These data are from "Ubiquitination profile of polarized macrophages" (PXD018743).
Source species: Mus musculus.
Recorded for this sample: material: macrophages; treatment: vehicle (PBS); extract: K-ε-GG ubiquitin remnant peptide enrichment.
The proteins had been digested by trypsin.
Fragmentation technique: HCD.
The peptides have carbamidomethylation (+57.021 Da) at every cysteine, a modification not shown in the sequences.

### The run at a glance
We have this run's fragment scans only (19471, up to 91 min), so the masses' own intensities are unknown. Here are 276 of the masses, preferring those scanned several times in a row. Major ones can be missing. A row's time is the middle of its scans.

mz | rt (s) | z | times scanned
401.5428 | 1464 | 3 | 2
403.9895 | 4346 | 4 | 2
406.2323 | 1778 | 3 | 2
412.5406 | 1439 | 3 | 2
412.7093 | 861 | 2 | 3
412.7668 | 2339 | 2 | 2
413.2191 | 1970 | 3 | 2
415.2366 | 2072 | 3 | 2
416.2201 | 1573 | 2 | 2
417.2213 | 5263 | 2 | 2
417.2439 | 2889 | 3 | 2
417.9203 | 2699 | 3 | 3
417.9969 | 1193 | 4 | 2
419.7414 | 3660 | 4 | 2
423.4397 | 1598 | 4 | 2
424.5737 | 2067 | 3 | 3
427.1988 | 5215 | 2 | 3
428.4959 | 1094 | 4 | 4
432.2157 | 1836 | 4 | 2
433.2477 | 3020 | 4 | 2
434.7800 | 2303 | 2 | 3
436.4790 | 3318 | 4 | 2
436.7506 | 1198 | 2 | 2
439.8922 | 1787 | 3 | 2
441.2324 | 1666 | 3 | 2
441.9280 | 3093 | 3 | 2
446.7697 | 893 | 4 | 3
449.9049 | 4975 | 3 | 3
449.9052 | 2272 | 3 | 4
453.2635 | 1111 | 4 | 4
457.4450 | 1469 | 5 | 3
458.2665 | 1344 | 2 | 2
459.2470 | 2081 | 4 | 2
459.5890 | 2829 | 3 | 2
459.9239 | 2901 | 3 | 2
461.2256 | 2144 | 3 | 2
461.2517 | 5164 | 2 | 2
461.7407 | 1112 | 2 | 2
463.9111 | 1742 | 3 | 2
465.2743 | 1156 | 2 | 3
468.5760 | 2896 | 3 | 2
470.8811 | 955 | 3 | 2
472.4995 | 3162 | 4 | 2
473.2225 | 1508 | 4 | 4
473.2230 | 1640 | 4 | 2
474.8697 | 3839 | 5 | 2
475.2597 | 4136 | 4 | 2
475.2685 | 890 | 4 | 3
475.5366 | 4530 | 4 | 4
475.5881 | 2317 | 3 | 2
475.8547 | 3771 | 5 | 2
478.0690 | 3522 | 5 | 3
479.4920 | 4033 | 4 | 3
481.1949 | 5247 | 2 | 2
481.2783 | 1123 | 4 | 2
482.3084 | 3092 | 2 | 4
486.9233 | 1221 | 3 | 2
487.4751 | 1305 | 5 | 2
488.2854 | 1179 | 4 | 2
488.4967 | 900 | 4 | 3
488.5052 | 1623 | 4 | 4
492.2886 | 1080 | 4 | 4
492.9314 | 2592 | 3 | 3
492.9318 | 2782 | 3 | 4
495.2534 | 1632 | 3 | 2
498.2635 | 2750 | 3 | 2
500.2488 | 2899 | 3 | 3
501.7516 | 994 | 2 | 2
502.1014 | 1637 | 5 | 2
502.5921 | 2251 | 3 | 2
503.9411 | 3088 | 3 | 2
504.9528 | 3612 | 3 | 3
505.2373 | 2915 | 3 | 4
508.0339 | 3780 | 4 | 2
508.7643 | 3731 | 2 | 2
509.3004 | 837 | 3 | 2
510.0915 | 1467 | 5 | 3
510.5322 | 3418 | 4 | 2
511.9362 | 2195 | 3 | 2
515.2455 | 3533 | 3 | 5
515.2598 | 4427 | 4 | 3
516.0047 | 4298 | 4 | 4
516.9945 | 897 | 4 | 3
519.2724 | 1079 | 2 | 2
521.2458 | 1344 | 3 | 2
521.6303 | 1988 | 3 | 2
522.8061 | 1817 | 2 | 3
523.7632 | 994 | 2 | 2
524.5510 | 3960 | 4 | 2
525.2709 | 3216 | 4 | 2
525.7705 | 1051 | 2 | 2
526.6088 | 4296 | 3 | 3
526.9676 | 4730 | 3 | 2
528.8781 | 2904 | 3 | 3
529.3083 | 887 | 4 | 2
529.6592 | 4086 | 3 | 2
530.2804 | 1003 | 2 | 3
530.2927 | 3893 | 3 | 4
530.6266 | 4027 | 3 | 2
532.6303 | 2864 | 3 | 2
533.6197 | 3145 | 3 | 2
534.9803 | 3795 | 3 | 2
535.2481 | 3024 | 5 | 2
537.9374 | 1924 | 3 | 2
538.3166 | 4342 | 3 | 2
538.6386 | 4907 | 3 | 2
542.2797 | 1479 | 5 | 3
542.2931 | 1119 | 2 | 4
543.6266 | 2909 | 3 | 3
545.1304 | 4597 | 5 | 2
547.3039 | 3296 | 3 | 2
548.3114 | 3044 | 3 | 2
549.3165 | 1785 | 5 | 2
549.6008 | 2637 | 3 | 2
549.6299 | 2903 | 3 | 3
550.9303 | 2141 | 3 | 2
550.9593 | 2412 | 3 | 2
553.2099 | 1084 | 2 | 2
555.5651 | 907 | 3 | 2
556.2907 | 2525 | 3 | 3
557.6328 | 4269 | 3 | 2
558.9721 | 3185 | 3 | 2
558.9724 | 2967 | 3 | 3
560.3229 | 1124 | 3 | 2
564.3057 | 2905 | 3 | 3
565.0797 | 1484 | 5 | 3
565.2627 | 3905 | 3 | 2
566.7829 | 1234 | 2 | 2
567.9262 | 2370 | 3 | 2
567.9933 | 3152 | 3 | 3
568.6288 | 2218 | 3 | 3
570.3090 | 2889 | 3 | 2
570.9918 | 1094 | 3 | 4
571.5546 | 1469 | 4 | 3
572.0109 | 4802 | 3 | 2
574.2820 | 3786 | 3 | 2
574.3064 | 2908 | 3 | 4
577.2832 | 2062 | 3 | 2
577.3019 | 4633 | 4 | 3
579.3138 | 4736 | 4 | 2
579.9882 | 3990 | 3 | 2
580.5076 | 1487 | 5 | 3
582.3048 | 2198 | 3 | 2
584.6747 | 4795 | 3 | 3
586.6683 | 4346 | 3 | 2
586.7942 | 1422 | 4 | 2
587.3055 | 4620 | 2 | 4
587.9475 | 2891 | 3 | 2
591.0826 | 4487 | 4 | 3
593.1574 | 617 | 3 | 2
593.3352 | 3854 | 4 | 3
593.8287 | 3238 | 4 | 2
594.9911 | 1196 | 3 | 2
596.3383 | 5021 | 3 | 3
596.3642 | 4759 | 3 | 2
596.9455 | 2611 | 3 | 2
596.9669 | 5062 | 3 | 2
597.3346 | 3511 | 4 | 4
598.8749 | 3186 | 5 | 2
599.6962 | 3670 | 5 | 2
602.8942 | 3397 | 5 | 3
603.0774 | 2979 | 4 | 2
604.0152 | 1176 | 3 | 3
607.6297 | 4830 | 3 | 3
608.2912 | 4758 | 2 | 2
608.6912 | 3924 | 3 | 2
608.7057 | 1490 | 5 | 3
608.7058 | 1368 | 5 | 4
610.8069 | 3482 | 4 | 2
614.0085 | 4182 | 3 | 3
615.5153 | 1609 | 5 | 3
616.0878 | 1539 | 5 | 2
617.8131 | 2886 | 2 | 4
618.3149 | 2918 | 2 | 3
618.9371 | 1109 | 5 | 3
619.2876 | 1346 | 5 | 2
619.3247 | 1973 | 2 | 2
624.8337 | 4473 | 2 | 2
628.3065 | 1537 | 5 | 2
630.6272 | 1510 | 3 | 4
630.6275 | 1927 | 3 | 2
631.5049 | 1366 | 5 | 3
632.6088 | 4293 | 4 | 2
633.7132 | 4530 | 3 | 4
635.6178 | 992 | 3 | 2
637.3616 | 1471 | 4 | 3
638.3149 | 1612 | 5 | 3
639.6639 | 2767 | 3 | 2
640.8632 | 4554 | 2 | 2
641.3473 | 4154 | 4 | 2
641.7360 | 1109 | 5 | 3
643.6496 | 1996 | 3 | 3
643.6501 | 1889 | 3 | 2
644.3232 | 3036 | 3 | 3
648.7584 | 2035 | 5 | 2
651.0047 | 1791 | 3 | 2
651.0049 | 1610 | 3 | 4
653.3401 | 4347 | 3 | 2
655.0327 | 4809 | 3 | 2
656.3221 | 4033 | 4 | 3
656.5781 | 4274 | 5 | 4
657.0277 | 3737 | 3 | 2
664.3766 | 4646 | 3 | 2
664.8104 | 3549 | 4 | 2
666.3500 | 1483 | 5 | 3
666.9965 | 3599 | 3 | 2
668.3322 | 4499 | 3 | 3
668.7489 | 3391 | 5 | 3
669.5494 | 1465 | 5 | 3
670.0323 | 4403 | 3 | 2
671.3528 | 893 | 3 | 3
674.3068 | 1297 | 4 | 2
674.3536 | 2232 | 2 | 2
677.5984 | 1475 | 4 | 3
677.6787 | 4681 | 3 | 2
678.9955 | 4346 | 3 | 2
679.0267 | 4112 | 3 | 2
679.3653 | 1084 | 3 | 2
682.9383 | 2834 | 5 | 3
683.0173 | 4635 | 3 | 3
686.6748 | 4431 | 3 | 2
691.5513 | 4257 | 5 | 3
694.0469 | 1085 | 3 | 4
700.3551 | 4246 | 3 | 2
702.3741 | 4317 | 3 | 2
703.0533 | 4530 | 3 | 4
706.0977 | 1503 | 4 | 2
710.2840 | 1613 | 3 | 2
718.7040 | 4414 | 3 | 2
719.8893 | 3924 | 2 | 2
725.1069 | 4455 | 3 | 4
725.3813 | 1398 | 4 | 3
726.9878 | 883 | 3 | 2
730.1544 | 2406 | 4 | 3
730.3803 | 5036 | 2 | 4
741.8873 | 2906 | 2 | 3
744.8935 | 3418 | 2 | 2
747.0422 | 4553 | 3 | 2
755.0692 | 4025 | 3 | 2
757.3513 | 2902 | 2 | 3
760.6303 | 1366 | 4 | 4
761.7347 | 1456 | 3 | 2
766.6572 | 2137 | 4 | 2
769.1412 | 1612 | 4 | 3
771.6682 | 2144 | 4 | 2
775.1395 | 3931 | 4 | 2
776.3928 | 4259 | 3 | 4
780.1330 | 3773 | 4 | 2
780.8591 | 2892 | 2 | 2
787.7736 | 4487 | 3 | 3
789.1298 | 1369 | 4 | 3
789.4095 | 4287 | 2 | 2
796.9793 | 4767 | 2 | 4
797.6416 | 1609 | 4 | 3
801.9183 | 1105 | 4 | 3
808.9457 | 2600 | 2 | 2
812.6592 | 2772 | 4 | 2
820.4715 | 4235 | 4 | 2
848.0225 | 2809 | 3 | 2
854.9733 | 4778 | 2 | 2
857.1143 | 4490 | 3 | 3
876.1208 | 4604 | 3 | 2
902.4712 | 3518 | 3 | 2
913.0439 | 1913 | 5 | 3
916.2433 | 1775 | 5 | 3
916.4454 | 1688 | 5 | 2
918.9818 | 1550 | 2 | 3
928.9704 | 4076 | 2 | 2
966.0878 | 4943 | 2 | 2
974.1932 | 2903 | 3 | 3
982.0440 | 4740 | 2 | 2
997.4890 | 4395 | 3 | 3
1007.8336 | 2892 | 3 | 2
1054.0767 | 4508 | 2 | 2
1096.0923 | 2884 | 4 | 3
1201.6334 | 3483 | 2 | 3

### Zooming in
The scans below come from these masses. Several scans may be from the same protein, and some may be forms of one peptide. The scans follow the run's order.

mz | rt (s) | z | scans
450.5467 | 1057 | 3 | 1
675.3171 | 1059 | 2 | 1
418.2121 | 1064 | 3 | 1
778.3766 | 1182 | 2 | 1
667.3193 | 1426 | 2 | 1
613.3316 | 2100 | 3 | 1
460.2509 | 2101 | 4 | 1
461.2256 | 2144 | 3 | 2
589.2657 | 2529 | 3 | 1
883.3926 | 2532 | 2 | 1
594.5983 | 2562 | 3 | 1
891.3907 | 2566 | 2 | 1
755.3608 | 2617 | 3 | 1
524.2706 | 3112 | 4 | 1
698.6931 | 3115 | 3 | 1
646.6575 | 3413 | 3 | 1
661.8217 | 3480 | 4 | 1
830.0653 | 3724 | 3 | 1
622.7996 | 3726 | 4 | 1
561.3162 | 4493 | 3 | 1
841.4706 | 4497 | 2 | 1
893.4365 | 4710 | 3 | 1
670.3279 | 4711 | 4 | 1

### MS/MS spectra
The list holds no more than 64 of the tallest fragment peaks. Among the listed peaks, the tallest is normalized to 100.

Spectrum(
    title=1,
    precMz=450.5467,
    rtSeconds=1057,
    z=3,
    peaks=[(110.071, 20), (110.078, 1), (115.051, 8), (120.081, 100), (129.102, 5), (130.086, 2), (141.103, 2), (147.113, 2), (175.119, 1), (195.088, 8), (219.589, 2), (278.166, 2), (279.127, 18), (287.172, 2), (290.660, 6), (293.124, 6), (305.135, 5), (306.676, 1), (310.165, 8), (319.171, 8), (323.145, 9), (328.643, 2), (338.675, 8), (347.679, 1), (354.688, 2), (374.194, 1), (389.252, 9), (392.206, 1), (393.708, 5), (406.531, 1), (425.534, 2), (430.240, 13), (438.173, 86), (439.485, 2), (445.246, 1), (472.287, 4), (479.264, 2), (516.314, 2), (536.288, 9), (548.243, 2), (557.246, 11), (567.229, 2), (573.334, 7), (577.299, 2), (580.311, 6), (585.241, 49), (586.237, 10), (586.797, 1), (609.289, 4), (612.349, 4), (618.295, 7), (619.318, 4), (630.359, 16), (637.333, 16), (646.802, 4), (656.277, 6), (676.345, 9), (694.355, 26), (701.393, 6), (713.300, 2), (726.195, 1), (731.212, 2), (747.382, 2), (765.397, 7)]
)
Annotated peaks: 147.113 (y1 +K), 389.252 (y2 +K(gg)), 536.288 (y3 +M(ox)), 637.333 (y4 +T), 319.171 (y4++), 694.355 (y5 +G), 347.679 (y5++), 765.397 (y6 +A), 195.088 (b2 +HG), 323.145 (b3 +Q), 438.173 (b4 +D), 219.589 (b4++), 585.241 (b5 +F), 293.124 (b5++), 656.277 (b6 +A), 328.643 (b6++), 713.300 (b7 +G), 129.102 (y1-H2O), 130.086 (y1-NH3), 472.287 (y3-CH4SO), 573.334 (y4-CH4SO), 619.318 (y4-H2O), 287.172 (y4-CH4SO++), 310.165 (y4-H2O++), 630.359 (y5-CH4SO), 676.345 (y5-H2O), 338.675 (y5-H2O++), 701.393 (y6-CH4SO), 747.382 (y6-H2O), 374.194 (y6-H2O++), 305.135 (b3-H2O), 567.229 (b5-H2O), 557.246 (a5), 110.071 (H immonium), 120.081 (F immonium)
Leading candidate: HGQDFAGTM(ox)K(gg)K (99%)
Protein: Proto-oncogene vav (Vav1, P27870)

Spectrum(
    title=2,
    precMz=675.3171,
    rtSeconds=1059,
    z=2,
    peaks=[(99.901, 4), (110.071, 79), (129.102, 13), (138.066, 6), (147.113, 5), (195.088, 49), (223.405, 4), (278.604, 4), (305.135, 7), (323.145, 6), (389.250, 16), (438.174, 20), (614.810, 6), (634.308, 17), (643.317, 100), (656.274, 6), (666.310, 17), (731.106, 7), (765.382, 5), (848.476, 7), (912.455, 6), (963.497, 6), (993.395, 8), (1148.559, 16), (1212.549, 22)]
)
Same neutral mass as scan 1, in a different charge state and at about the same time. The peaks in common include scan 1's b2, b3, b4, b6, y1, y2 and y6.
Annotated peaks: 147.113 (y1 +K), 389.250 (y2 +K(gg)), 765.382 (y6), 912.455 (y7 +F), 1212.549 (y10 +GQD), 195.088 (b2 +HG), 323.145 (b3 +Q), 438.174 (b4 +D), 656.274 (b6 +FA), 129.102 (y1-H2O), 1148.559 (y10-CH4SO), 305.135 (b3-H2O), 643.317 (prec-CH4SO++), 666.310 (prec-H2O++), 110.071 (H immonium)
Leading candidate: HGQDFAGTM(ox)K(gg)K (99%)
Protein: Proto-oncogene vav (Vav1, P27870)

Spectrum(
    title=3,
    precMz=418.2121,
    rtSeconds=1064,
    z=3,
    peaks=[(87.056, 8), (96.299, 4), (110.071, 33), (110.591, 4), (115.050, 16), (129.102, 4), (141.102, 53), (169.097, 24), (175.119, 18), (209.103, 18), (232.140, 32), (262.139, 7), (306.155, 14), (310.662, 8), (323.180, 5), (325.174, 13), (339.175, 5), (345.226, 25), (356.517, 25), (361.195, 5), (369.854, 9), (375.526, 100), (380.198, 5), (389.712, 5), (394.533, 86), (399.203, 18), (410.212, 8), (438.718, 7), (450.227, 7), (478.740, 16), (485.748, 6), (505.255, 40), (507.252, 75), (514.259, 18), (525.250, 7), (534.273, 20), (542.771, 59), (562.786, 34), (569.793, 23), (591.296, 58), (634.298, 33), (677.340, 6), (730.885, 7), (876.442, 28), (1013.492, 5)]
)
Annotated peaks: 175.119 (y1 +R), 232.140 (y2 +G), 345.226 (y3 +L), 505.255 (y4 +C), 634.298 (y5 +E), 876.442 (y6 +K(gg)), 438.718 (y6++), 1013.492 (y7 +H), 507.252 (y7++), 542.771 (y8++ +A), 591.296 (y9++ +P), 394.533 (y9+++), 169.097 (b2 +AP), 141.102 (a2), 209.103 (internal-AH), 306.155 (internal-PAH), 677.340 (internal-PAHK(gg)E), 110.071 (H immonium)
Leading candidate: APAHK(gg)ECLGR (99%)
Protein: Proto-oncogene vav (Vav1, P27870)

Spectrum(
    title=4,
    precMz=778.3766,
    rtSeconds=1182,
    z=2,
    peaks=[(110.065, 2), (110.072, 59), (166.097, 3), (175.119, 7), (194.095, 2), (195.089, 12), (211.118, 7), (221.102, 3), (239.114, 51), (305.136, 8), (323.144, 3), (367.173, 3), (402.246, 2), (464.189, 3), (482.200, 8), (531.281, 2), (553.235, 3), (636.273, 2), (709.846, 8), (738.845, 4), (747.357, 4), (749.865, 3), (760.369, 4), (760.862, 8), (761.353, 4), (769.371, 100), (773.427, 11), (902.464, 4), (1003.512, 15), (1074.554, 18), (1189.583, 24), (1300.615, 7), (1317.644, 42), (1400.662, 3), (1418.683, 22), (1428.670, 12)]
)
Annotated peaks: 175.119 (y1 +R), 402.246 (y3 +NL), 531.281 (y4 +E), 773.427 (y5 +K(gg)), 902.464 (y6 +E), 1003.512 (y7 +T), 1074.554 (y8 +A), 1189.583 (y9 +D), 1317.644 (y10 +Q), 1418.683 (y11 +T), 709.846 (y11++), 239.114 (b2 +HT), 367.173 (b3 +Q), 482.200 (b4 +D), 553.235 (b5 +A), 1300.615 (y10-NH3), 1400.662 (y11-H2O), 221.102 (b2-H2O), 464.189 (b4-H2O), 636.273 (b6-H2O), 211.118 (a2), 769.371 (prec-H2O++), 110.072 (H immonium)
Leading candidate: HTQDATEK(gg)ENLR (99%)
Protein: Proto-oncogene vav (Vav1, P27870)

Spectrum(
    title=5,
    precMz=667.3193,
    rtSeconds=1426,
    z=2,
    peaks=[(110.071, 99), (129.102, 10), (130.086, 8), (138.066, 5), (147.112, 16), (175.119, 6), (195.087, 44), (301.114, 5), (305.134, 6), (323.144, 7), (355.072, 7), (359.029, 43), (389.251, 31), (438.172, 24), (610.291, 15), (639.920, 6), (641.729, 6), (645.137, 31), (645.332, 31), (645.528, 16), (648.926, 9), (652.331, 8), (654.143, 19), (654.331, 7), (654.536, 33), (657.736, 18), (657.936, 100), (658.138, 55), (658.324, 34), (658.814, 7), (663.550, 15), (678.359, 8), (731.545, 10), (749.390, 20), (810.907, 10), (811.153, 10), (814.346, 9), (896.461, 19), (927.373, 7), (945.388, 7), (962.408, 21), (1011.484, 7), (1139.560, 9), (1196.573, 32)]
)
Relative to scan 1, the neutral mass is about 15.99 Da lighter. The peaks in common include scan 1's b2, b3, b4, y1 and y2. Moved by the same mass: scan 1's y5 to 678.359, y6 to 749.390.
Annotated peaks: 147.112 (y1 +K), 389.251 (y2 +K(gg)), 678.359 (y5 +GTM), 749.390 (y6 +A), 896.461 (y7 +F), 1011.484 (y8 +D), 1139.560 (y9 +Q), 1196.573 (y10 +G), 195.087 (b2 +HG), 323.144 (b3 +Q), 438.172 (b4 +D), 814.346 (b8), 945.388 (b9 +M), 129.102 (y1-H2O), 130.086 (y1-NH3), 305.134 (b3-H2O), 927.373 (b9-H2O), 658.814 (prec-NH3++), 301.114 (internal-GQD), 110.071 (H immonium)
Leading candidate: HGQDFAGTMK(gg)K (99%)
Protein: Proto-oncogene vav (Vav1, P27870)

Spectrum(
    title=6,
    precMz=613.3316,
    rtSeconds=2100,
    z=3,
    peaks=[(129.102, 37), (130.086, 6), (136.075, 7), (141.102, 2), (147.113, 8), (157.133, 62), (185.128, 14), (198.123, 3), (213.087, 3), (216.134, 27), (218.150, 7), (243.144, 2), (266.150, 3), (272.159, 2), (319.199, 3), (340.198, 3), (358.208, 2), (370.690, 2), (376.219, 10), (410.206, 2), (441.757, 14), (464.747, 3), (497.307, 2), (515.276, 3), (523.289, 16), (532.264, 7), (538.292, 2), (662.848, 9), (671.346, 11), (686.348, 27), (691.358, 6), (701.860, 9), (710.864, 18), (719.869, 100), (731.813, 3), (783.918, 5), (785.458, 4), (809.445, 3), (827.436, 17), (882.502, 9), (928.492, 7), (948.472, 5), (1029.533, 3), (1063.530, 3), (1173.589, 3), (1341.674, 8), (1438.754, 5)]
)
Annotated peaks: 147.113 (y1 +K), 218.150 (y2 +A), 319.199 (y3 +T), 376.219 (y4 +G), 523.289 (y5 +F), 686.348 (y6 +Y), 928.492 (y7 +K(gg)), 464.747 (y7++), 1029.533 (y8 +T), 515.276 (y8++), 1173.589 (y10 +GS), 1341.674 (y12 +PA), 671.346 (y12++), 1438.754 (y13 +P), 719.869 (y13++), 783.918 (y14++ +K), 827.436 (y15++ +S), 185.128 (b2 +AI), 272.159 (b3 +S), 497.307 (b5 +KP), 809.445 (b9), 129.102 (y1-H2O), 130.086 (y1-NH3), 358.208 (y4-H2O), 710.864 (y13-H2O++), 157.133 (a2), 198.123 (internal-SK-H2O), 216.134 (internal-SK), 266.150 (internal-PPA), 410.206 (internal-PPAGS), 136.075 (Y immonium)
Leading candidate: AISKPPAGSTK(gg)YFGTAK (99%)
Protein: Proto-oncogene vav (Vav1, P27870)

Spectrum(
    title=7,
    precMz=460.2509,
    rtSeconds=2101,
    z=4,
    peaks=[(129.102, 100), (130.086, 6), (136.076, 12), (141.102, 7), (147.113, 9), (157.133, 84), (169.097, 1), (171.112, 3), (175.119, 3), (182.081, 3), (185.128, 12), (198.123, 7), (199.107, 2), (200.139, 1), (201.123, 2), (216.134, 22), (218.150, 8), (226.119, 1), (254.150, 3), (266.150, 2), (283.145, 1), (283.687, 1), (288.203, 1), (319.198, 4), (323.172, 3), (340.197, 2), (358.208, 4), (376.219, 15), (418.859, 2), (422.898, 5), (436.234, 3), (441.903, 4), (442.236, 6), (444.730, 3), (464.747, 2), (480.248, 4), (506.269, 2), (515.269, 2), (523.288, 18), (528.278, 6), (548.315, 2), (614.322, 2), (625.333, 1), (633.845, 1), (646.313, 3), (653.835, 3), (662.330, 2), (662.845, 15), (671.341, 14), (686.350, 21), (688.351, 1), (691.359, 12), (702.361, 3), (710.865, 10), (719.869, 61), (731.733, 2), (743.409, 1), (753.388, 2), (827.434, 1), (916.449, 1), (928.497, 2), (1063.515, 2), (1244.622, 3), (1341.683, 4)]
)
The same neutral mass as scan 6, at another charge and at about the same time. Recurring here: scan 6's y5, y6, y7++, y8++, y12, y12++, y13++ and y15++.
Annotated peaks: 147.113 (y1 +K), 218.150 (y2 +A), 319.198 (y3 +T), 376.219 (y4 +G), 523.288 (y5 +F), 686.350 (y6 +Y), 464.747 (y7++ +K(gg)), 515.269 (y8++ +T), 1244.622 (y11 +AGS), 1341.683 (y12 +P), 671.341 (y12++), 719.869 (y13++ +P), 480.248 (y13+++), 827.434 (y15++ +SK), 185.128 (b2 +AI), 129.102 (y1-H2O), 130.086 (y1-NH3), 200.139 (y2-H2O), 201.123 (y2-NH3), 358.208 (y4-H2O), 710.865 (y13-H2O++), 254.150 (b3-H2O), 157.133 (a2), 141.102 (internal-PA-CO), 169.097 (internal-PA), 198.123 (internal-SK-H2O), 216.134 (internal-SK), 226.119 (internal-PAG), 266.150 (internal-PPA), 323.172 (internal-PPAG), 136.076 (Y immonium)
Leading candidate: AISKPPAGSTK(gg)YFGTAK (99%)
Protein: Proto-oncogene vav (Vav1, P27870)

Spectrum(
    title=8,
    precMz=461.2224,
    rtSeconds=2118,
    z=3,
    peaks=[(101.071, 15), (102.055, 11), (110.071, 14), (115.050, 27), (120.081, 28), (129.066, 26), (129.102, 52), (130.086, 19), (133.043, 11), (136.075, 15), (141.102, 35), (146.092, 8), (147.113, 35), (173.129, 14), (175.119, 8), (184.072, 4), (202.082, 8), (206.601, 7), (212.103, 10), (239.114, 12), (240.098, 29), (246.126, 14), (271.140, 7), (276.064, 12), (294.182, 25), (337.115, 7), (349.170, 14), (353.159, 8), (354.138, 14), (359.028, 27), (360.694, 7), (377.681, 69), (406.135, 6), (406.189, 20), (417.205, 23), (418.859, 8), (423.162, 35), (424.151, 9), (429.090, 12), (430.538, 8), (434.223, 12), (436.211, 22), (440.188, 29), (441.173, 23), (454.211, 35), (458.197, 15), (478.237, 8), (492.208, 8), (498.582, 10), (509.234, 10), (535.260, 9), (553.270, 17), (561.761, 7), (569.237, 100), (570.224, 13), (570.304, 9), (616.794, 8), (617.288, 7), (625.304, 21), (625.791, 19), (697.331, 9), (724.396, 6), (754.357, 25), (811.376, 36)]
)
Annotated peaks: 147.113 (y1 +K), 294.182 (y2 +F), 454.211 (y3 +C), 569.237 (y4 +D), 811.376 (y5 +K(gg)), 406.189 (y5++), 458.197 (b4), 129.102 (y1-H2O), 130.086 (y1-NH3), 239.114 (b2-H2O), 240.098 (b2-NH3), 353.159 (b3-H2O), 354.138 (b3-NH3), 440.188 (b4-H2O), 441.173 (b4-NH3), 553.270 (b5-H2O), 101.071 (a1), 120.081 (F immonium), 133.043 (C(cam) immonium)
Leading candidate: QQNSLK(gg)DCFK (99%)
Protein: Proto-oncogene vav (Vav1, P27870)

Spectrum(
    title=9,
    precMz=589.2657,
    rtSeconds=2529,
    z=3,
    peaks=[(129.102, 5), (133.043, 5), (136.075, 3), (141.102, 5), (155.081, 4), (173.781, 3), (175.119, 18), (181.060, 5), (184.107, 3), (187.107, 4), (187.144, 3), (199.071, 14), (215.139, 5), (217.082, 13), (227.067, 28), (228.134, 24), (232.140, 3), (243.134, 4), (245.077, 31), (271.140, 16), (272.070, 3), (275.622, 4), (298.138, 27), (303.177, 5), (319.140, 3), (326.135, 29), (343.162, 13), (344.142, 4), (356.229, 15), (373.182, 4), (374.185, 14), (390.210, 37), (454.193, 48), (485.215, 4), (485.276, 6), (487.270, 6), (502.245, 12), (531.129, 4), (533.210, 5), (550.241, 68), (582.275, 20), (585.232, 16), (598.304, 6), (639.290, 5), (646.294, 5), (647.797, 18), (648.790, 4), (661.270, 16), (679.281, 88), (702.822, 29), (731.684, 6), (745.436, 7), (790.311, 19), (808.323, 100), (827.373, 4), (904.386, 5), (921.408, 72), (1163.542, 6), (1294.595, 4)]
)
Annotated peaks: 175.119 (y1 +R), 303.177 (y2 +Q), 390.210 (y3 +S), 550.241 (y4 +C), 275.622 (y4++), 679.281 (y5 +E), 808.323 (y6 +E), 921.408 (y7 +L), 1163.542 (y8 +K(gg)), 582.275 (y8++), 1294.595 (y9 +M), 647.797 (y9++), 245.077 (b2 +ED), 344.142 (b3 +V), 373.182 (y3-NH3), 533.210 (y4-NH3), 661.270 (y5-H2O), 790.311 (y6-H2O), 904.386 (y7-NH3), 639.290 (y9-NH3++), 702.822 (y10-H2O++), 227.067 (b2-H2O), 326.135 (b3-H2O), 454.193 (b4-H2O), 585.232 (b5-H2O), 827.373 (b6-H2O), 217.082 (a2), 215.139 (internal-LE-CO), 228.134 (internal-VQ), 243.134 (internal-LE), 343.162 (internal-DVQ), 356.229 (internal-K(gg)L), 374.185 (internal-MK(gg)), 487.270 (internal-MK(gg)L), 502.245 (internal-QMK(gg)), 133.043 (C(cam) immonium)
Leading candidate: EDVQMK(gg)LEECSQR (99%)
Protein: Proto-oncogene vav (Vav1, P27870)

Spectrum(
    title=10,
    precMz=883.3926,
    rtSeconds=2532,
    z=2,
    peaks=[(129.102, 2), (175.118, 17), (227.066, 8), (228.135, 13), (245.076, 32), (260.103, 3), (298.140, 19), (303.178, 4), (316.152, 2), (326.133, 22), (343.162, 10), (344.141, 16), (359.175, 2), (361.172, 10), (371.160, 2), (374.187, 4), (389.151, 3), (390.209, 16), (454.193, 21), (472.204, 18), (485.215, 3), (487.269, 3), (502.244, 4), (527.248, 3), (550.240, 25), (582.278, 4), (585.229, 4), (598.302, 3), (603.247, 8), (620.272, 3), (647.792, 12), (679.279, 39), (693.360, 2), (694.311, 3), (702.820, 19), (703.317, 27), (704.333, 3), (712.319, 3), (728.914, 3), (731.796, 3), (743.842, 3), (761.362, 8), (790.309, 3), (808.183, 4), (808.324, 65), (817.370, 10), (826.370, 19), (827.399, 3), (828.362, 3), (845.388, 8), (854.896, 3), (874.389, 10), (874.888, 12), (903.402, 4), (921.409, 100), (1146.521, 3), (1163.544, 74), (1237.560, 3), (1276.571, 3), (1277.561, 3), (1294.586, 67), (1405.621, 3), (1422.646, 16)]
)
The same neutral mass as scan 9, in a different charge state and at about the same time. Recurring here: scan 9's y4, y5, y6, y7, y8, y8++, y9 and y9++.
Annotated peaks: 175.118 (y1 +R), 303.178 (y2 +Q), 390.209 (y3 +S), 550.240 (y4 +C), 679.279 (y5 +E), 808.324 (y6 +E), 921.409 (y7 +L), 1163.544 (y8 +K(gg)), 582.278 (y8++), 1294.586 (y9 +M), 647.792 (y9++), 1422.646 (y10 +Q), 761.362 (y11++ +V), 245.076 (b2 +ED), 344.141 (b3 +V), 472.204 (b4 +Q), 603.247 (b5 +M), 845.388 (b6 +K(gg)), 790.309 (y6-H2O), 903.402 (y7-H2O), 1146.521 (y8-NH3), 1276.571 (y9-H2O), 1277.561 (y9-NH3), 1405.621 (y10-NH3), 702.820 (y10-H2O++), 703.317 (y10-NH3++), 227.066 (b2-H2O), 326.133 (b3-H2O), 454.193 (b4-H2O), 585.229 (b5-H2O), 828.362 (b6-NH3), 316.152 (a3), 874.389 (prec-H2O++), 874.888 (prec-NH3++), 228.135 (internal-VQ), 343.162 (internal-DVQ), 359.175 (internal-VQM), 374.187 (internal-MK(gg)), 487.269 (internal-MK(gg)L), 502.244 (internal-QMK(gg))
Leading candidate: EDVQMK(gg)LEECSQR (99%)
Protein: Proto-oncogene vav (Vav1, P27870)

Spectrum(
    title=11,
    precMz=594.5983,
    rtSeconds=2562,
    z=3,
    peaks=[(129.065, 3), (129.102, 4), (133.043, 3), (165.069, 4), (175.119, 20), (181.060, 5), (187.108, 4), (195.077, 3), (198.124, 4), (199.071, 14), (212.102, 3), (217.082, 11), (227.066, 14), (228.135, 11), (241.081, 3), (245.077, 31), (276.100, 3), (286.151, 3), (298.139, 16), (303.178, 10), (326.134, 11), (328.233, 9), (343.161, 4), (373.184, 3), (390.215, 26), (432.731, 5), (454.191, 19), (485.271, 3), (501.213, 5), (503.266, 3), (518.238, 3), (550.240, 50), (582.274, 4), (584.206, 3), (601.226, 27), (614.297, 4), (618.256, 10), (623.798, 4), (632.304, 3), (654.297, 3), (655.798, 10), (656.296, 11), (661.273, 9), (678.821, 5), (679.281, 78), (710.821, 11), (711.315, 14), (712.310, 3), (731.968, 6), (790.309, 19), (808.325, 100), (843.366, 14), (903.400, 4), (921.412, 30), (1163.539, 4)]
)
Relative to scan 9, this peptide measures about 16.00 Da heavier. Shared peaks include scan 9's y2, y3, y4, y5, y6, y7, y8 and y8++. Shifted by that mass, divided by the ion's charge: that scan's y9++ to 655.798.
Annotated peaks: 175.119 (y1 +R), 303.178 (y2 +Q), 390.215 (y3 +S), 550.240 (y4 +C), 679.281 (y5 +E), 808.325 (y6 +E), 921.412 (y7 +L), 1163.539 (y8 +K(gg)), 582.274 (y8++), 655.798 (y9++ +M(ox)), 245.077 (b2 +ED), 286.151 (y2-NH3), 373.184 (y3-NH3), 661.273 (y5-H2O), 790.309 (y6-H2O), 903.400 (y7-H2O), 623.798 (y9-CH4SO++), 710.821 (y10-H2O++), 711.315 (y10-NH3++), 227.066 (b2-H2O), 326.134 (b3-H2O), 454.191 (b4-H2O), 601.226 (b5-H2O), 843.366 (b6-H2O), 217.082 (a2), 228.135 (internal-VQ), 276.100 (internal-QM(ox)), 343.161 (internal-DVQ), 485.271 (internal-K(gg)LE), 503.266 (internal-M(ox)K(gg)L), 518.238 (internal-QM(ox)K(gg)), 632.304 (internal-M(ox)K(gg)LE), 133.043 (C(cam) immonium), 656.296 (y9++ isotope)
Leading candidate: EDVQM(ox)K(gg)LEECSQR (99%)
Protein: Proto-oncogene vav (Vav1, P27870)

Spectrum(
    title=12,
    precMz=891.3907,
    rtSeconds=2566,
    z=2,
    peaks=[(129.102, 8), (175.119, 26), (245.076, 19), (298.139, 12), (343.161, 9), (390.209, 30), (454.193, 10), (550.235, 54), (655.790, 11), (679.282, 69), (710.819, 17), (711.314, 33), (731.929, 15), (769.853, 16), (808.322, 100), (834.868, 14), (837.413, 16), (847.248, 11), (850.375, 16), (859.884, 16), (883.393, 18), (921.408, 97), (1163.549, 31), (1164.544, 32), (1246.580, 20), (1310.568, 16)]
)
Same neutral mass as scan 11, at another charge and at about the same time. Shared peaks include scan 11's y1, y3, y4, y5, y6, y7, y8 and y9++.
Annotated peaks: 175.119 (y1 +R), 390.209 (y3 +SQ), 550.235 (y4 +C), 679.282 (y5 +E), 808.322 (y6 +E), 921.408 (y7 +L), 1163.549 (y8 +K(gg)), 1310.568 (y9 +M(ox)), 655.790 (y9++), 245.076 (b2 +ED), 1246.580 (y9-CH4SO), 710.819 (y10-H2O++), 711.314 (y10-NH3++), 454.193 (b4-H2O), 343.161 (internal-DVQ), 1164.544 (y8 isotope)
Leading candidate: EDVQM(ox)K(gg)LEECSQR (99%)
Protein: Proto-oncogene vav (Vav1, P27870)

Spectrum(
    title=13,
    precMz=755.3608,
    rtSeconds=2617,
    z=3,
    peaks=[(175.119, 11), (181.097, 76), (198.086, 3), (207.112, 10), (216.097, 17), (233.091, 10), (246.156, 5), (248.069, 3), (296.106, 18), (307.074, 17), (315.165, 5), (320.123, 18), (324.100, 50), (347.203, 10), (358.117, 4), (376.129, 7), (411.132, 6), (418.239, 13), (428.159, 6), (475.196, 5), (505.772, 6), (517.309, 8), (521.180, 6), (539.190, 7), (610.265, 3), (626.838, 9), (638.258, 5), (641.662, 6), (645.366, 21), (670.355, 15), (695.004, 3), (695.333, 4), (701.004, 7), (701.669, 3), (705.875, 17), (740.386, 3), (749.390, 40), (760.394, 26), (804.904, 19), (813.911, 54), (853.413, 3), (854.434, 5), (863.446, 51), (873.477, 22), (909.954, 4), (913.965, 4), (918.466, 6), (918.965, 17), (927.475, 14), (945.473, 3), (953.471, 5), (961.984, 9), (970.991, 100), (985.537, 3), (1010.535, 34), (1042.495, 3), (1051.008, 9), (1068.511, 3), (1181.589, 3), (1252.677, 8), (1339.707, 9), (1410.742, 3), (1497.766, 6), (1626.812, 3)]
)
Annotated peaks: 175.119 (y1 +R), 246.156 (y2 +A), 347.203 (y3 +T), 418.239 (y4 +A), 517.309 (y5 +V), 645.366 (y6 +Q), 760.394 (y7 +D), 873.477 (y8 +L), 1010.535 (y9 +H), 505.772 (y9++), 1252.677 (y10 +K(gg)), 626.838 (y10++), 1339.707 (y11 +S), 670.355 (y11++), 1410.742 (y12 +A), 705.875 (y12++), 1497.766 (y13 +S), 749.390 (y13++), 1626.812 (y14 +E), 813.911 (y14++), 863.446 (y15++ +V), 927.475 (y16++ +Q), 970.991 (y17++ +S), 1051.008 (y18++ +C), 701.004 (y18+++), 324.100 (b2 +YC), 411.132 (b3 +S), 539.190 (b4 +Q), 638.258 (b5 +V), 740.386 (y13-H2O++), 804.904 (y14-H2O++), 854.434 (y15-H2O++), 918.466 (y16-H2O++), 918.965 (y16-NH3++), 961.984 (y17-H2O++), 1042.495 (y18-NH3++), 521.180 (b4-H2O), 296.106 (a2), 610.265 (a5), 198.086 (internal-SQ-H2O), 216.097 (internal-SQ), 248.069 (internal-CS), 315.165 (internal-SQV), 358.117 (internal-CSQ-H2O), 376.129 (internal-CSQ), 475.196 (internal-CSQV)
Leading candidate: YCSQVESASK(gg)HLDQVATAR (99%)
Protein: Proto-oncogene vav (Vav1, P27870)

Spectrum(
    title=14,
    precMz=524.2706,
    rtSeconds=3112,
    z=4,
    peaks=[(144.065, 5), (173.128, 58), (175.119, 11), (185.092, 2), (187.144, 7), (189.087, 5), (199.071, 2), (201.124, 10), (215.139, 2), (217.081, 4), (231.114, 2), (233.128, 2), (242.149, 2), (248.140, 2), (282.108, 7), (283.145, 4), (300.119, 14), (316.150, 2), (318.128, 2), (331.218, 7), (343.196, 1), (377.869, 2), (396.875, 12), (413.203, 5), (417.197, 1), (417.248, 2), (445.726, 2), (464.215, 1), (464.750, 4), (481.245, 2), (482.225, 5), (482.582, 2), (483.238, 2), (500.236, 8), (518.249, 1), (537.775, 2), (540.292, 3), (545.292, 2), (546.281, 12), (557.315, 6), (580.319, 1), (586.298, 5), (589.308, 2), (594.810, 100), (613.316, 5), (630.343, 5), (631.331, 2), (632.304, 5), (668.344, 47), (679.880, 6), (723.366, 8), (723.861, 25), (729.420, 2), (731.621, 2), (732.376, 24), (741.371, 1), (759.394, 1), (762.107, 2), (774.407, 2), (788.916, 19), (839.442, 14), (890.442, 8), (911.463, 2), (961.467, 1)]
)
Annotated peaks: 175.119 (y1 +R), 331.218 (y2 +R), 557.315 (y4 +PE), 464.750 (y6++ +K(gg)E), 546.281 (y7++ +Y), 594.810 (y8++ +P), 396.875 (y8+++), 668.344 (y9++ +F), 732.376 (y10++ +Q), 788.916 (y11++ +L), 839.442 (y12++ +T), 201.124 (b2 +SL), 316.150 (b3 +D), 417.197 (b4 +T), 518.249 (b5 +T), 631.331 (b6 +L), 759.394 (b7 +Q), 540.292 (y4-NH3), 911.463 (y6-NH3), 537.775 (y7-NH3++), 586.298 (y8-NH3++), 723.366 (y10-H2O++), 723.861 (y10-NH3++), 500.236 (b5-H2O), 613.316 (b6-H2O), 741.371 (b7-H2O), 173.128 (a2), 187.144 (internal-TL-CO), 189.087 (internal-DT-CO), 199.071 (internal-DT-H2O), 215.139 (internal-TL), 217.081 (internal-DT), 242.149 (internal-LQ), 300.119 (internal-DTT-H2O), 318.128 (internal-DTT), 343.196 (internal-TLQ), 632.304 (internal-PYK(gg)E)
Leading candidate: SLDTTLQFPYK(gg)EPERR (99%)
Protein: Proto-oncogene vav (Vav1, P27870)

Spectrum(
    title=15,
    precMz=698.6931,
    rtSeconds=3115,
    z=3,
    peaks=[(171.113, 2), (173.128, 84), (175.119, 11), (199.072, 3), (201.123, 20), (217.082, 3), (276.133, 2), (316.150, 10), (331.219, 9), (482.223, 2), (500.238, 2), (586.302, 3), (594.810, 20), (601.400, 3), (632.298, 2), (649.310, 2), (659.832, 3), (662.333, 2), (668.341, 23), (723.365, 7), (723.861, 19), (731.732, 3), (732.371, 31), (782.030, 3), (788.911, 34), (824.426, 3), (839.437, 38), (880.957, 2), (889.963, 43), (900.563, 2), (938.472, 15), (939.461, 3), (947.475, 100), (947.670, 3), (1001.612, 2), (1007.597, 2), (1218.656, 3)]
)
The same neutral mass as scan 14, in a different charge state and at about the same time. Recurring here: that scan's b3, y1, y2, y8++, y9++, y10++, y11++ and y12++.
Annotated peaks: 175.119 (y1 +R), 331.219 (y2 +R), 594.810 (y8++), 668.341 (y9++ +F), 732.371 (y10++ +Q), 788.911 (y11++ +L), 839.437 (y12++ +T), 889.963 (y13++ +T), 947.475 (y14++ +D), 201.123 (b2 +SL), 316.150 (b3 +D), 659.832 (y9-NH3++), 723.365 (y10-H2O++), 723.861 (y10-NH3++), 880.957 (y13-H2O++), 938.472 (y14-H2O++), 500.238 (b5-H2O), 173.128 (a2), 199.072 (internal-DT-H2O), 217.082 (internal-DT), 276.133 (internal-QF), 632.298 (internal-PYK(gg)E)
Leading candidate: SLDTTLQFPYK(gg)EPERR (99%)
Protein: Proto-oncogene vav (Vav1, P27870)

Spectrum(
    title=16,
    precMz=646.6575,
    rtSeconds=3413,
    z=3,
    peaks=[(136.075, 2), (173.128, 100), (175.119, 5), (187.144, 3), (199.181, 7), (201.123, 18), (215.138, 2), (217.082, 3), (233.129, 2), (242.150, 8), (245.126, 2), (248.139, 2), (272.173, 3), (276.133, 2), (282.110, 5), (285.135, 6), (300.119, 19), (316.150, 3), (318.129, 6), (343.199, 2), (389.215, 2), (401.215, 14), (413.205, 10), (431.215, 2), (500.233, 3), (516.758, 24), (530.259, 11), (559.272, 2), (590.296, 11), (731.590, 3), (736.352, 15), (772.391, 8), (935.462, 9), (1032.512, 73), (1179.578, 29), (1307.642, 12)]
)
Relative to scan 14, this peptide measures about 156.10 Da lighter. Recurring here: scan 14's b2, b3 and y1. Shifted by that mass, divided by the ion's charge: scan 14's y4 to 401.215 (y3 here), y8++ to 516.758 (y7++ here), y9++ to 590.296 (y8++ here).
Annotated peaks: 175.119 (y1 +R), 401.215 (y3 +PE), 530.259 (y4 +E), 772.391 (y5 +K(gg)), 935.462 (y6 +Y), 1032.512 (y7 +P), 516.758 (y7++), 1179.578 (y8 +F), 590.296 (y8++), 1307.642 (y9 +Q), 201.123 (b2 +SL), 316.150 (b3 +D), 500.233 (b5-H2O), 173.128 (a2), 187.144 (internal-TL-CO), 215.138 (internal-TL), 217.082 (internal-DT), 242.150 (internal-LQ), 245.126 (internal-FP), 248.139 (internal-QF-CO), 276.133 (internal-QF), 300.119 (internal-DTT-H2O), 318.129 (internal-DTT), 343.199 (internal-TLQ), 431.215 (internal-LDTT), 136.075 (Y immonium)
Leading candidate: SLDTTLQFPYK(gg)EPER (99%)
Protein: Proto-oncogene vav (Vav1, P27870)

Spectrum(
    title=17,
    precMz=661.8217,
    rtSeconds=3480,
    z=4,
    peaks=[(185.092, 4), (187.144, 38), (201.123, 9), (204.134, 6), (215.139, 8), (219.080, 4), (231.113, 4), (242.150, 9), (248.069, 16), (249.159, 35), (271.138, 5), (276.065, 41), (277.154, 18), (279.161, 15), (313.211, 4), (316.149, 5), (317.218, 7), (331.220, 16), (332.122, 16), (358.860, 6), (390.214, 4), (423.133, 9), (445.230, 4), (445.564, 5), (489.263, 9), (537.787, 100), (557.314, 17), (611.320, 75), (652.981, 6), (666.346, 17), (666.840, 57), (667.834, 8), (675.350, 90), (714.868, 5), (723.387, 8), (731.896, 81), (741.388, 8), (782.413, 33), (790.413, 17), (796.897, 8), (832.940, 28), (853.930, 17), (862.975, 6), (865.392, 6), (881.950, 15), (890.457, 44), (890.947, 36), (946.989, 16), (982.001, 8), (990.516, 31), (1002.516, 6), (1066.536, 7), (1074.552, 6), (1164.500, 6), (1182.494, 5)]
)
Annotated peaks: 331.220 (y2 +RR), 557.314 (y4 +PE), 279.161 (y4++), 489.263 (y7++ +YKE), 537.787 (y8++ +P), 358.860 (y8+++), 611.320 (y9++ +F), 675.350 (y10++ +Q), 731.896 (y11++ +L), 782.413 (y12++ +T), 832.940 (y13++ +T), 890.457 (y14++ +D), 946.989 (y15++ +L), 990.516 (y16++ +S), 741.388 (y17+++ +K(gg)), 790.413 (y18+++ +F), 276.065 (b2 +DC), 423.133 (b3 +F), 865.392 (b6 +K(gg)SL), 1182.494 (b9 +DTT), 313.211 (y2-H2O), 666.346 (y10-H2O++), 666.840 (y10-NH3++), 723.387 (y11-NH3++), 881.950 (y14-NH3++), 982.001 (y16-NH3++), 1164.500 (b9-H2O), 248.069 (a2), 187.144 (internal-TL-CO), 201.123 (internal-SL), 215.139 (internal-TL), 242.150 (internal-LQ), 316.149 (internal-SLD), 390.214 (internal-FK(gg))
Leading candidate: DCFK(gg)SLDTTLQFPYKEPERR (90%)
Protein: Proto-oncogene vav (Vav1, P27870)

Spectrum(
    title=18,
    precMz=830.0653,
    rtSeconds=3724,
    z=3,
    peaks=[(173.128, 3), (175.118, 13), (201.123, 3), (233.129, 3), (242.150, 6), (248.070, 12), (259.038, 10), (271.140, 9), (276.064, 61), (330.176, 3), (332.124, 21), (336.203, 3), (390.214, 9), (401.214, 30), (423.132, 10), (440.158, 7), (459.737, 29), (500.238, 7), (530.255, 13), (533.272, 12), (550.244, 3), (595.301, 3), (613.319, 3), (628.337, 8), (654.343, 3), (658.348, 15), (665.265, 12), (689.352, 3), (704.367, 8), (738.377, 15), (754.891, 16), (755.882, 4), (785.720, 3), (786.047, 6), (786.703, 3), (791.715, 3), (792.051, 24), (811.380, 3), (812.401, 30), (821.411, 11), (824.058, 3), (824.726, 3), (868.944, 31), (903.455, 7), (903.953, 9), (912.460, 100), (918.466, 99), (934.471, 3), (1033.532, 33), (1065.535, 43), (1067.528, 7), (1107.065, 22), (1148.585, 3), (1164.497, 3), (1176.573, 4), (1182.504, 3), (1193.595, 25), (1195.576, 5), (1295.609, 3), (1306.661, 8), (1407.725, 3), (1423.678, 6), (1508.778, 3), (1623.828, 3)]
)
Compared with scan 17, this peptide measures about 156.08 Da lighter. Shared peaks include scan 17's b2, b3 and b9. Shifted by that mass, divided by the ion's charge: that scan's y8++ to 459.737 (y7++ here), y9++ to 533.272 (y8++ here), y12++ to 704.367 (y11++ here), y13++ to 754.891 (y12++ here), y14++ to 812.401 (y13++ here).
Annotated peaks: 175.118 (y1 +R), 401.214 (y3 +PE), 530.255 (y4 +E), 658.348 (y5 +K), 821.411 (y6 +Y), 918.466 (y7 +P), 459.737 (y7++), 1065.535 (y8 +F), 533.272 (y8++), 1193.595 (y9 +Q), 1306.661 (y10 +L), 1407.725 (y11 +T), 704.367 (y11++), 1508.778 (y12 +T), 754.891 (y12++), 812.401 (y13++ +D), 868.944 (y14++ +L), 912.460 (y15++ +S), 1033.532 (y16++ +K(gg)), 689.352 (y16+++), 1107.065 (y17++ +F), 738.377 (y17+++), 276.064 (b2 +DC), 423.132 (b3 +F), 665.265 (b4 +K(gg)), 1182.504 (b9), 1176.573 (y9-NH3), 903.455 (y15-H2O++), 903.953 (y15-NH3++), 1164.497 (b9-H2O), 248.070 (a2), 824.058 (prec-H2O+++), 173.128 (internal-SL-CO), 201.123 (internal-SL), 242.150 (internal-LQ), 330.176 (internal-K(gg)S), 390.214 (internal-FK(gg)), 550.244 (internal-CFK(gg))
Leading candidate: DCFK(gg)SLDTTLQFPYKEPER (99%)
Protein: Proto-oncogene vav (Vav1, P27870)

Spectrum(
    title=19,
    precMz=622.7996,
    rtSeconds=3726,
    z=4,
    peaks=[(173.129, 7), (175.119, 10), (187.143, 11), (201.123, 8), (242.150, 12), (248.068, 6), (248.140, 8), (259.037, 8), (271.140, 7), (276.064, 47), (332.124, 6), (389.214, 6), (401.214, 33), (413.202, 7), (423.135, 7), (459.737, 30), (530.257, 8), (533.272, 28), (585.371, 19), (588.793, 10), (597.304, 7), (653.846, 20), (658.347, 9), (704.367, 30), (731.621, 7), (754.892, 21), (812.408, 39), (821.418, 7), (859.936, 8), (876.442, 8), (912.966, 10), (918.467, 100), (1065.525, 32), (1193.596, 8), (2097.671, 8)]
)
Same neutral mass as scan 18, in a different charge state and at about the same time. Recurring here: that scan's y6, y7, y7++, y8++, y9, y11++, y12++ and y13++.
Annotated peaks: 175.119 (y1 +R), 401.214 (y3 +PE), 530.257 (y4 +E), 658.347 (y5 +K), 821.418 (y6 +Y), 918.467 (y7 +P), 459.737 (y7++), 533.272 (y8++ +F), 1193.596 (y9 +Q), 597.304 (y9++), 653.846 (y10++ +L), 704.367 (y11++ +T), 754.892 (y12++ +T), 812.408 (y13++ +D), 276.064 (b2 +DC), 423.135 (b3 +F), 588.793 (y9-NH3++), 859.936 (y14-H2O++), 248.068 (a2), 173.129 (internal-SL-CO), 201.123 (internal-SL), 242.150 (internal-LQ)
Leading candidate: DCFK(gg)SLDTTLQFPYKEPER (99%)
Protein: Proto-oncogene vav (Vav1, P27870)

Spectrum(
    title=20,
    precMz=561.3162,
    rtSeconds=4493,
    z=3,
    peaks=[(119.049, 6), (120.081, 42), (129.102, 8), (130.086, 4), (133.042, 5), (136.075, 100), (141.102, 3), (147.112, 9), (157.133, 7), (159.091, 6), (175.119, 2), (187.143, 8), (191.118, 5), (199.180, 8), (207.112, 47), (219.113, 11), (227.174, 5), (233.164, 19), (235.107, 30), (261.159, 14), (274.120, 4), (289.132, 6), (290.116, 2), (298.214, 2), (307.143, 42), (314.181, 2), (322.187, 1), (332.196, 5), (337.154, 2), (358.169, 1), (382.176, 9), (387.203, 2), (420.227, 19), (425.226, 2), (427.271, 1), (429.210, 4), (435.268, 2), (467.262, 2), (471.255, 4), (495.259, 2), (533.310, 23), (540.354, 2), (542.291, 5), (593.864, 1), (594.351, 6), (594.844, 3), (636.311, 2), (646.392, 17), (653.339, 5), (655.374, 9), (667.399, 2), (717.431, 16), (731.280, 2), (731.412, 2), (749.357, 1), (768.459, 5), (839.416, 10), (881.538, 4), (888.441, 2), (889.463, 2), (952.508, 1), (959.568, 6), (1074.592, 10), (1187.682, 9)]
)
Annotated peaks: 147.112 (y1 +K), 307.143 (y2 +C), 420.227 (y3 +I), 533.310 (y4 +L), 646.392 (y5 +L), 717.431 (y6 +A), 959.568 (y7 +K(gg)), 1074.592 (y8 +D), 1187.682 (y9 +L), 235.107 (b2 +YA), 382.176 (b3 +F), 495.259 (b4 +L), 129.102 (y1-H2O), 130.086 (y1-NH3), 289.132 (y2-H2O), 290.116 (y2-NH3), 207.112 (a2), 467.262 (a4), 191.118 (internal-AF-CO), 199.180 (internal-LL-CO), 219.113 (internal-AF), 227.174 (internal-LL), 233.164 (internal-FL-CO), 261.159 (internal-FL), 274.120 (internal-IC), 298.214 (internal-ALL), 314.181 (internal-K(gg)A), 332.196 (internal-AFL), 358.169 (internal-DK(gg)), 387.203 (internal-LIC), 429.210 (internal-DK(gg)A), 471.255 (internal-LDK(gg)), 542.291 (internal-LDK(gg)A), 120.081 (F immonium), 133.042 (C(cam) immonium), 136.075 (Y immonium)
Leading candidate: YAFLLDK(gg)ALLICK (99%)
Protein: Proto-oncogene vav (Vav1, P27870)

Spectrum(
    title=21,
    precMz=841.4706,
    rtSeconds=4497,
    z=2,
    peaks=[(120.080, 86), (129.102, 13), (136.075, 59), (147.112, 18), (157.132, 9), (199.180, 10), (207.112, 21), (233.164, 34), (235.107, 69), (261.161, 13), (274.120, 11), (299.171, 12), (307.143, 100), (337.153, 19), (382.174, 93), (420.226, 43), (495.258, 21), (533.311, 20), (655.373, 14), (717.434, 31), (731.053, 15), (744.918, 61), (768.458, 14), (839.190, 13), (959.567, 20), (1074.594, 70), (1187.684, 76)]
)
The same neutral mass as scan 20, at another charge and at about the same time. Shared peaks include scan 20's y1, y2, y3, y4, y6, y7, y8 and y9.
Annotated peaks: 147.112 (y1 +K), 307.143 (y2 +C), 420.226 (y3 +I), 533.311 (y4 +L), 717.434 (y6 +AL), 959.567 (y7 +K(gg)), 1074.594 (y8 +D), 1187.684 (y9 +L), 235.107 (b2 +YA), 382.174 (b3 +F), 495.258 (b4 +L), 129.102 (y1-H2O), 207.112 (a2), 233.164 (internal-FL-CO), 261.161 (internal-FL), 274.120 (internal-IC), 120.080 (F immonium), 136.075 (Y immonium)
Leading candidate: YAFLLDK(gg)ALLICK (99%)
Protein: Proto-oncogene vav (Vav1, P27870)

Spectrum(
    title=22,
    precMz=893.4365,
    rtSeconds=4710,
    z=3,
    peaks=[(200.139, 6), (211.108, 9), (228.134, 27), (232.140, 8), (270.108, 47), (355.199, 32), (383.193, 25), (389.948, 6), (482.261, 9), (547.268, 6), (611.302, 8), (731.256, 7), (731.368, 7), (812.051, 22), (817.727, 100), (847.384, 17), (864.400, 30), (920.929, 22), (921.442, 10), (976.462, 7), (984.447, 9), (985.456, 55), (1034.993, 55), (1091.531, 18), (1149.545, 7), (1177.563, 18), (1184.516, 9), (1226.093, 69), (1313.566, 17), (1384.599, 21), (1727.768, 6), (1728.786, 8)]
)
Annotated peaks: 232.140 (y2 +GR), 547.268 (y4 +WE), 847.384 (y6 +NW), 984.447 (y7 +H), 1184.516 (y9 +AE), 1313.566 (y10 +E), 1384.599 (y11 +A), 1727.768 (y13 +TK(gg)), 864.400 (y13++), 920.929 (y14++ +L), 985.456 (y15++ +E), 1034.993 (y16++ +V), 1091.531 (y17++ +I), 1177.563 (y19++ +GD), 1226.093 (y20++ +P), 817.727 (y20+++), 228.134 (b2 +LN), 976.462 (y15-H2O++), 211.108 (b2-NH3), 200.139 (a2), 270.108 (internal-PGD), 383.193 (internal-PGDI), 482.261 (internal-PGDIV), 611.302 (internal-PGDIVE), 1728.786 (y13 isotope)
Leading candidate: LNPGDIVELTK(gg)AEAEHNWWEGR (99%)
Protein: Proto-oncogene vav (Vav1, P27870)

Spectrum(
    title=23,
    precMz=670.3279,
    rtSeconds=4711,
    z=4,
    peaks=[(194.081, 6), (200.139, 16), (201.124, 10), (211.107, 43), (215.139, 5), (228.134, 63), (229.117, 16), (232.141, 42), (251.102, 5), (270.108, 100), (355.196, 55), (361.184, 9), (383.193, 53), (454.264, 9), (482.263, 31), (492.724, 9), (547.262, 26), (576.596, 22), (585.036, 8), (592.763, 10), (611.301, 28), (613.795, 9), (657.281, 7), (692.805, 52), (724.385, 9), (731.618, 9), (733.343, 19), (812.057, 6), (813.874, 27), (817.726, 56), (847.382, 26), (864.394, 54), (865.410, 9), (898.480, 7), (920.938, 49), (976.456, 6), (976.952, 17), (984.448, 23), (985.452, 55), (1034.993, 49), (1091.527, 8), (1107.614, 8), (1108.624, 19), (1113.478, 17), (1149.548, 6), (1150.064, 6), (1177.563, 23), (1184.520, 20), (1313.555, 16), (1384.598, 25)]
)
The same neutral mass as scan 22, at another charge and at about the same time. Shared peaks include scan 22's y11, y13++, y14++, y15++, y16++, y17++, y19++ and y20+++.
Annotated peaks: 232.141 (y2 +GR), 361.184 (y3 +E), 547.262 (y4 +W), 733.343 (y5 +W), 847.382 (y6 +N), 984.448 (y7 +H), 492.724 (y7++), 1113.478 (y8 +E), 1184.520 (y9 +A), 592.763 (y9++), 1313.555 (y10 +E), 657.281 (y10++), 1384.598 (y11 +A), 692.805 (y11++), 813.874 (y12++ +K(gg)), 864.394 (y13++ +T), 576.596 (y13+++), 920.938 (y14++ +L), 985.452 (y15++ +E), 1034.993 (y16++ +V), 1091.527 (y17++ +I), 1177.563 (y19++ +GD), 817.726 (y20+++ +P), 228.134 (b2 +LN), 611.301 (b16+++), 976.456 (y15-H2O++), 976.952 (y15-NH3++), 211.107 (b2-NH3), 200.139 (a2), 201.124 (internal-DI-CO), 215.139 (internal-LT), 229.117 (internal-DI), 270.108 (internal-PGD), 383.193 (internal-PGDI), 482.263 (internal-PGDIV)
Leading candidate: LNPGDIVELTK(gg)AEAEHNWWEGR (99%)
Protein: Proto-oncogene vav (Vav1, P27870)

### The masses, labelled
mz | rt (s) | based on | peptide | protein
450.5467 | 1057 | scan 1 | HGQDFAGTM(ox)K(gg)K | Vav1
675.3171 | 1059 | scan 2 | HGQDFAGTM(ox)K(gg)K | Vav1
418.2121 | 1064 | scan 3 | APAHK(gg)ECLGR | Vav1
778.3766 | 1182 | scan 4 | HTQDATEK(gg)ENLR | Vav1
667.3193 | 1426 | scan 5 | HGQDFAGTMK(gg)K | Vav1
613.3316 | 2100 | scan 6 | AISKPPAGSTK(gg)YFGTAK | Vav1
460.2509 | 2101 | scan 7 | AISKPPAGSTK(gg)YFGTAK | Vav1
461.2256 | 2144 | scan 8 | QQNSLK(gg)DCFK | Vav1
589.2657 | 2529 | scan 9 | EDVQMK(gg)LEECSQR | Vav1
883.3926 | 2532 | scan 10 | EDVQMK(gg)LEECSQR | Vav1
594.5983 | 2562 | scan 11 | EDVQM(ox)K(gg)LEECSQR | Vav1
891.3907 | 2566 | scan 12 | EDVQM(ox)K(gg)LEECSQR | Vav1
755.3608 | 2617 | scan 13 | YCSQVESASK(gg)HLDQVATAR | Vav1
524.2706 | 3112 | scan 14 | SLDTTLQFPYK(gg)EPERR | Vav1
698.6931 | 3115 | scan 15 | SLDTTLQFPYK(gg)EPERR | Vav1
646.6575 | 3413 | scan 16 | SLDTTLQFPYK(gg)EPER | Vav1
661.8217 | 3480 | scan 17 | DCFK(gg)SLDTTLQFPYKEPERR | Vav1
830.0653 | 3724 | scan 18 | DCFK(gg)SLDTTLQFPYKEPER | Vav1
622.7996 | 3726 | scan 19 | DCFK(gg)SLDTTLQFPYKEPER | Vav1
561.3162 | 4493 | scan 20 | YAFLLDK(gg)ALLICK | Vav1
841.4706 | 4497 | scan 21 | YAFLLDK(gg)ALLICK | Vav1
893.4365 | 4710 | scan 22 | LNPGDIVELTK(gg)AEAEHNWWEGR | Vav1
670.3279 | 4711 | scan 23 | LNPGDIVELTK(gg)AEAEHNWWEGR | Vav1

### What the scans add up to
- Scans 1, 2, 3, 4, 5, 6, 7, 8, 9, 10, 11, 12, 13, 14, 15, 16, 17, 18, 19, 20, 21, 22 and 23: 13 peptides of Proto-oncogene vav (Vav1, P27870). These scans cover residues 283-314, 346-357, 423-435, 551-560, 567-577, 619-640 and 746-788 of its 845 residues.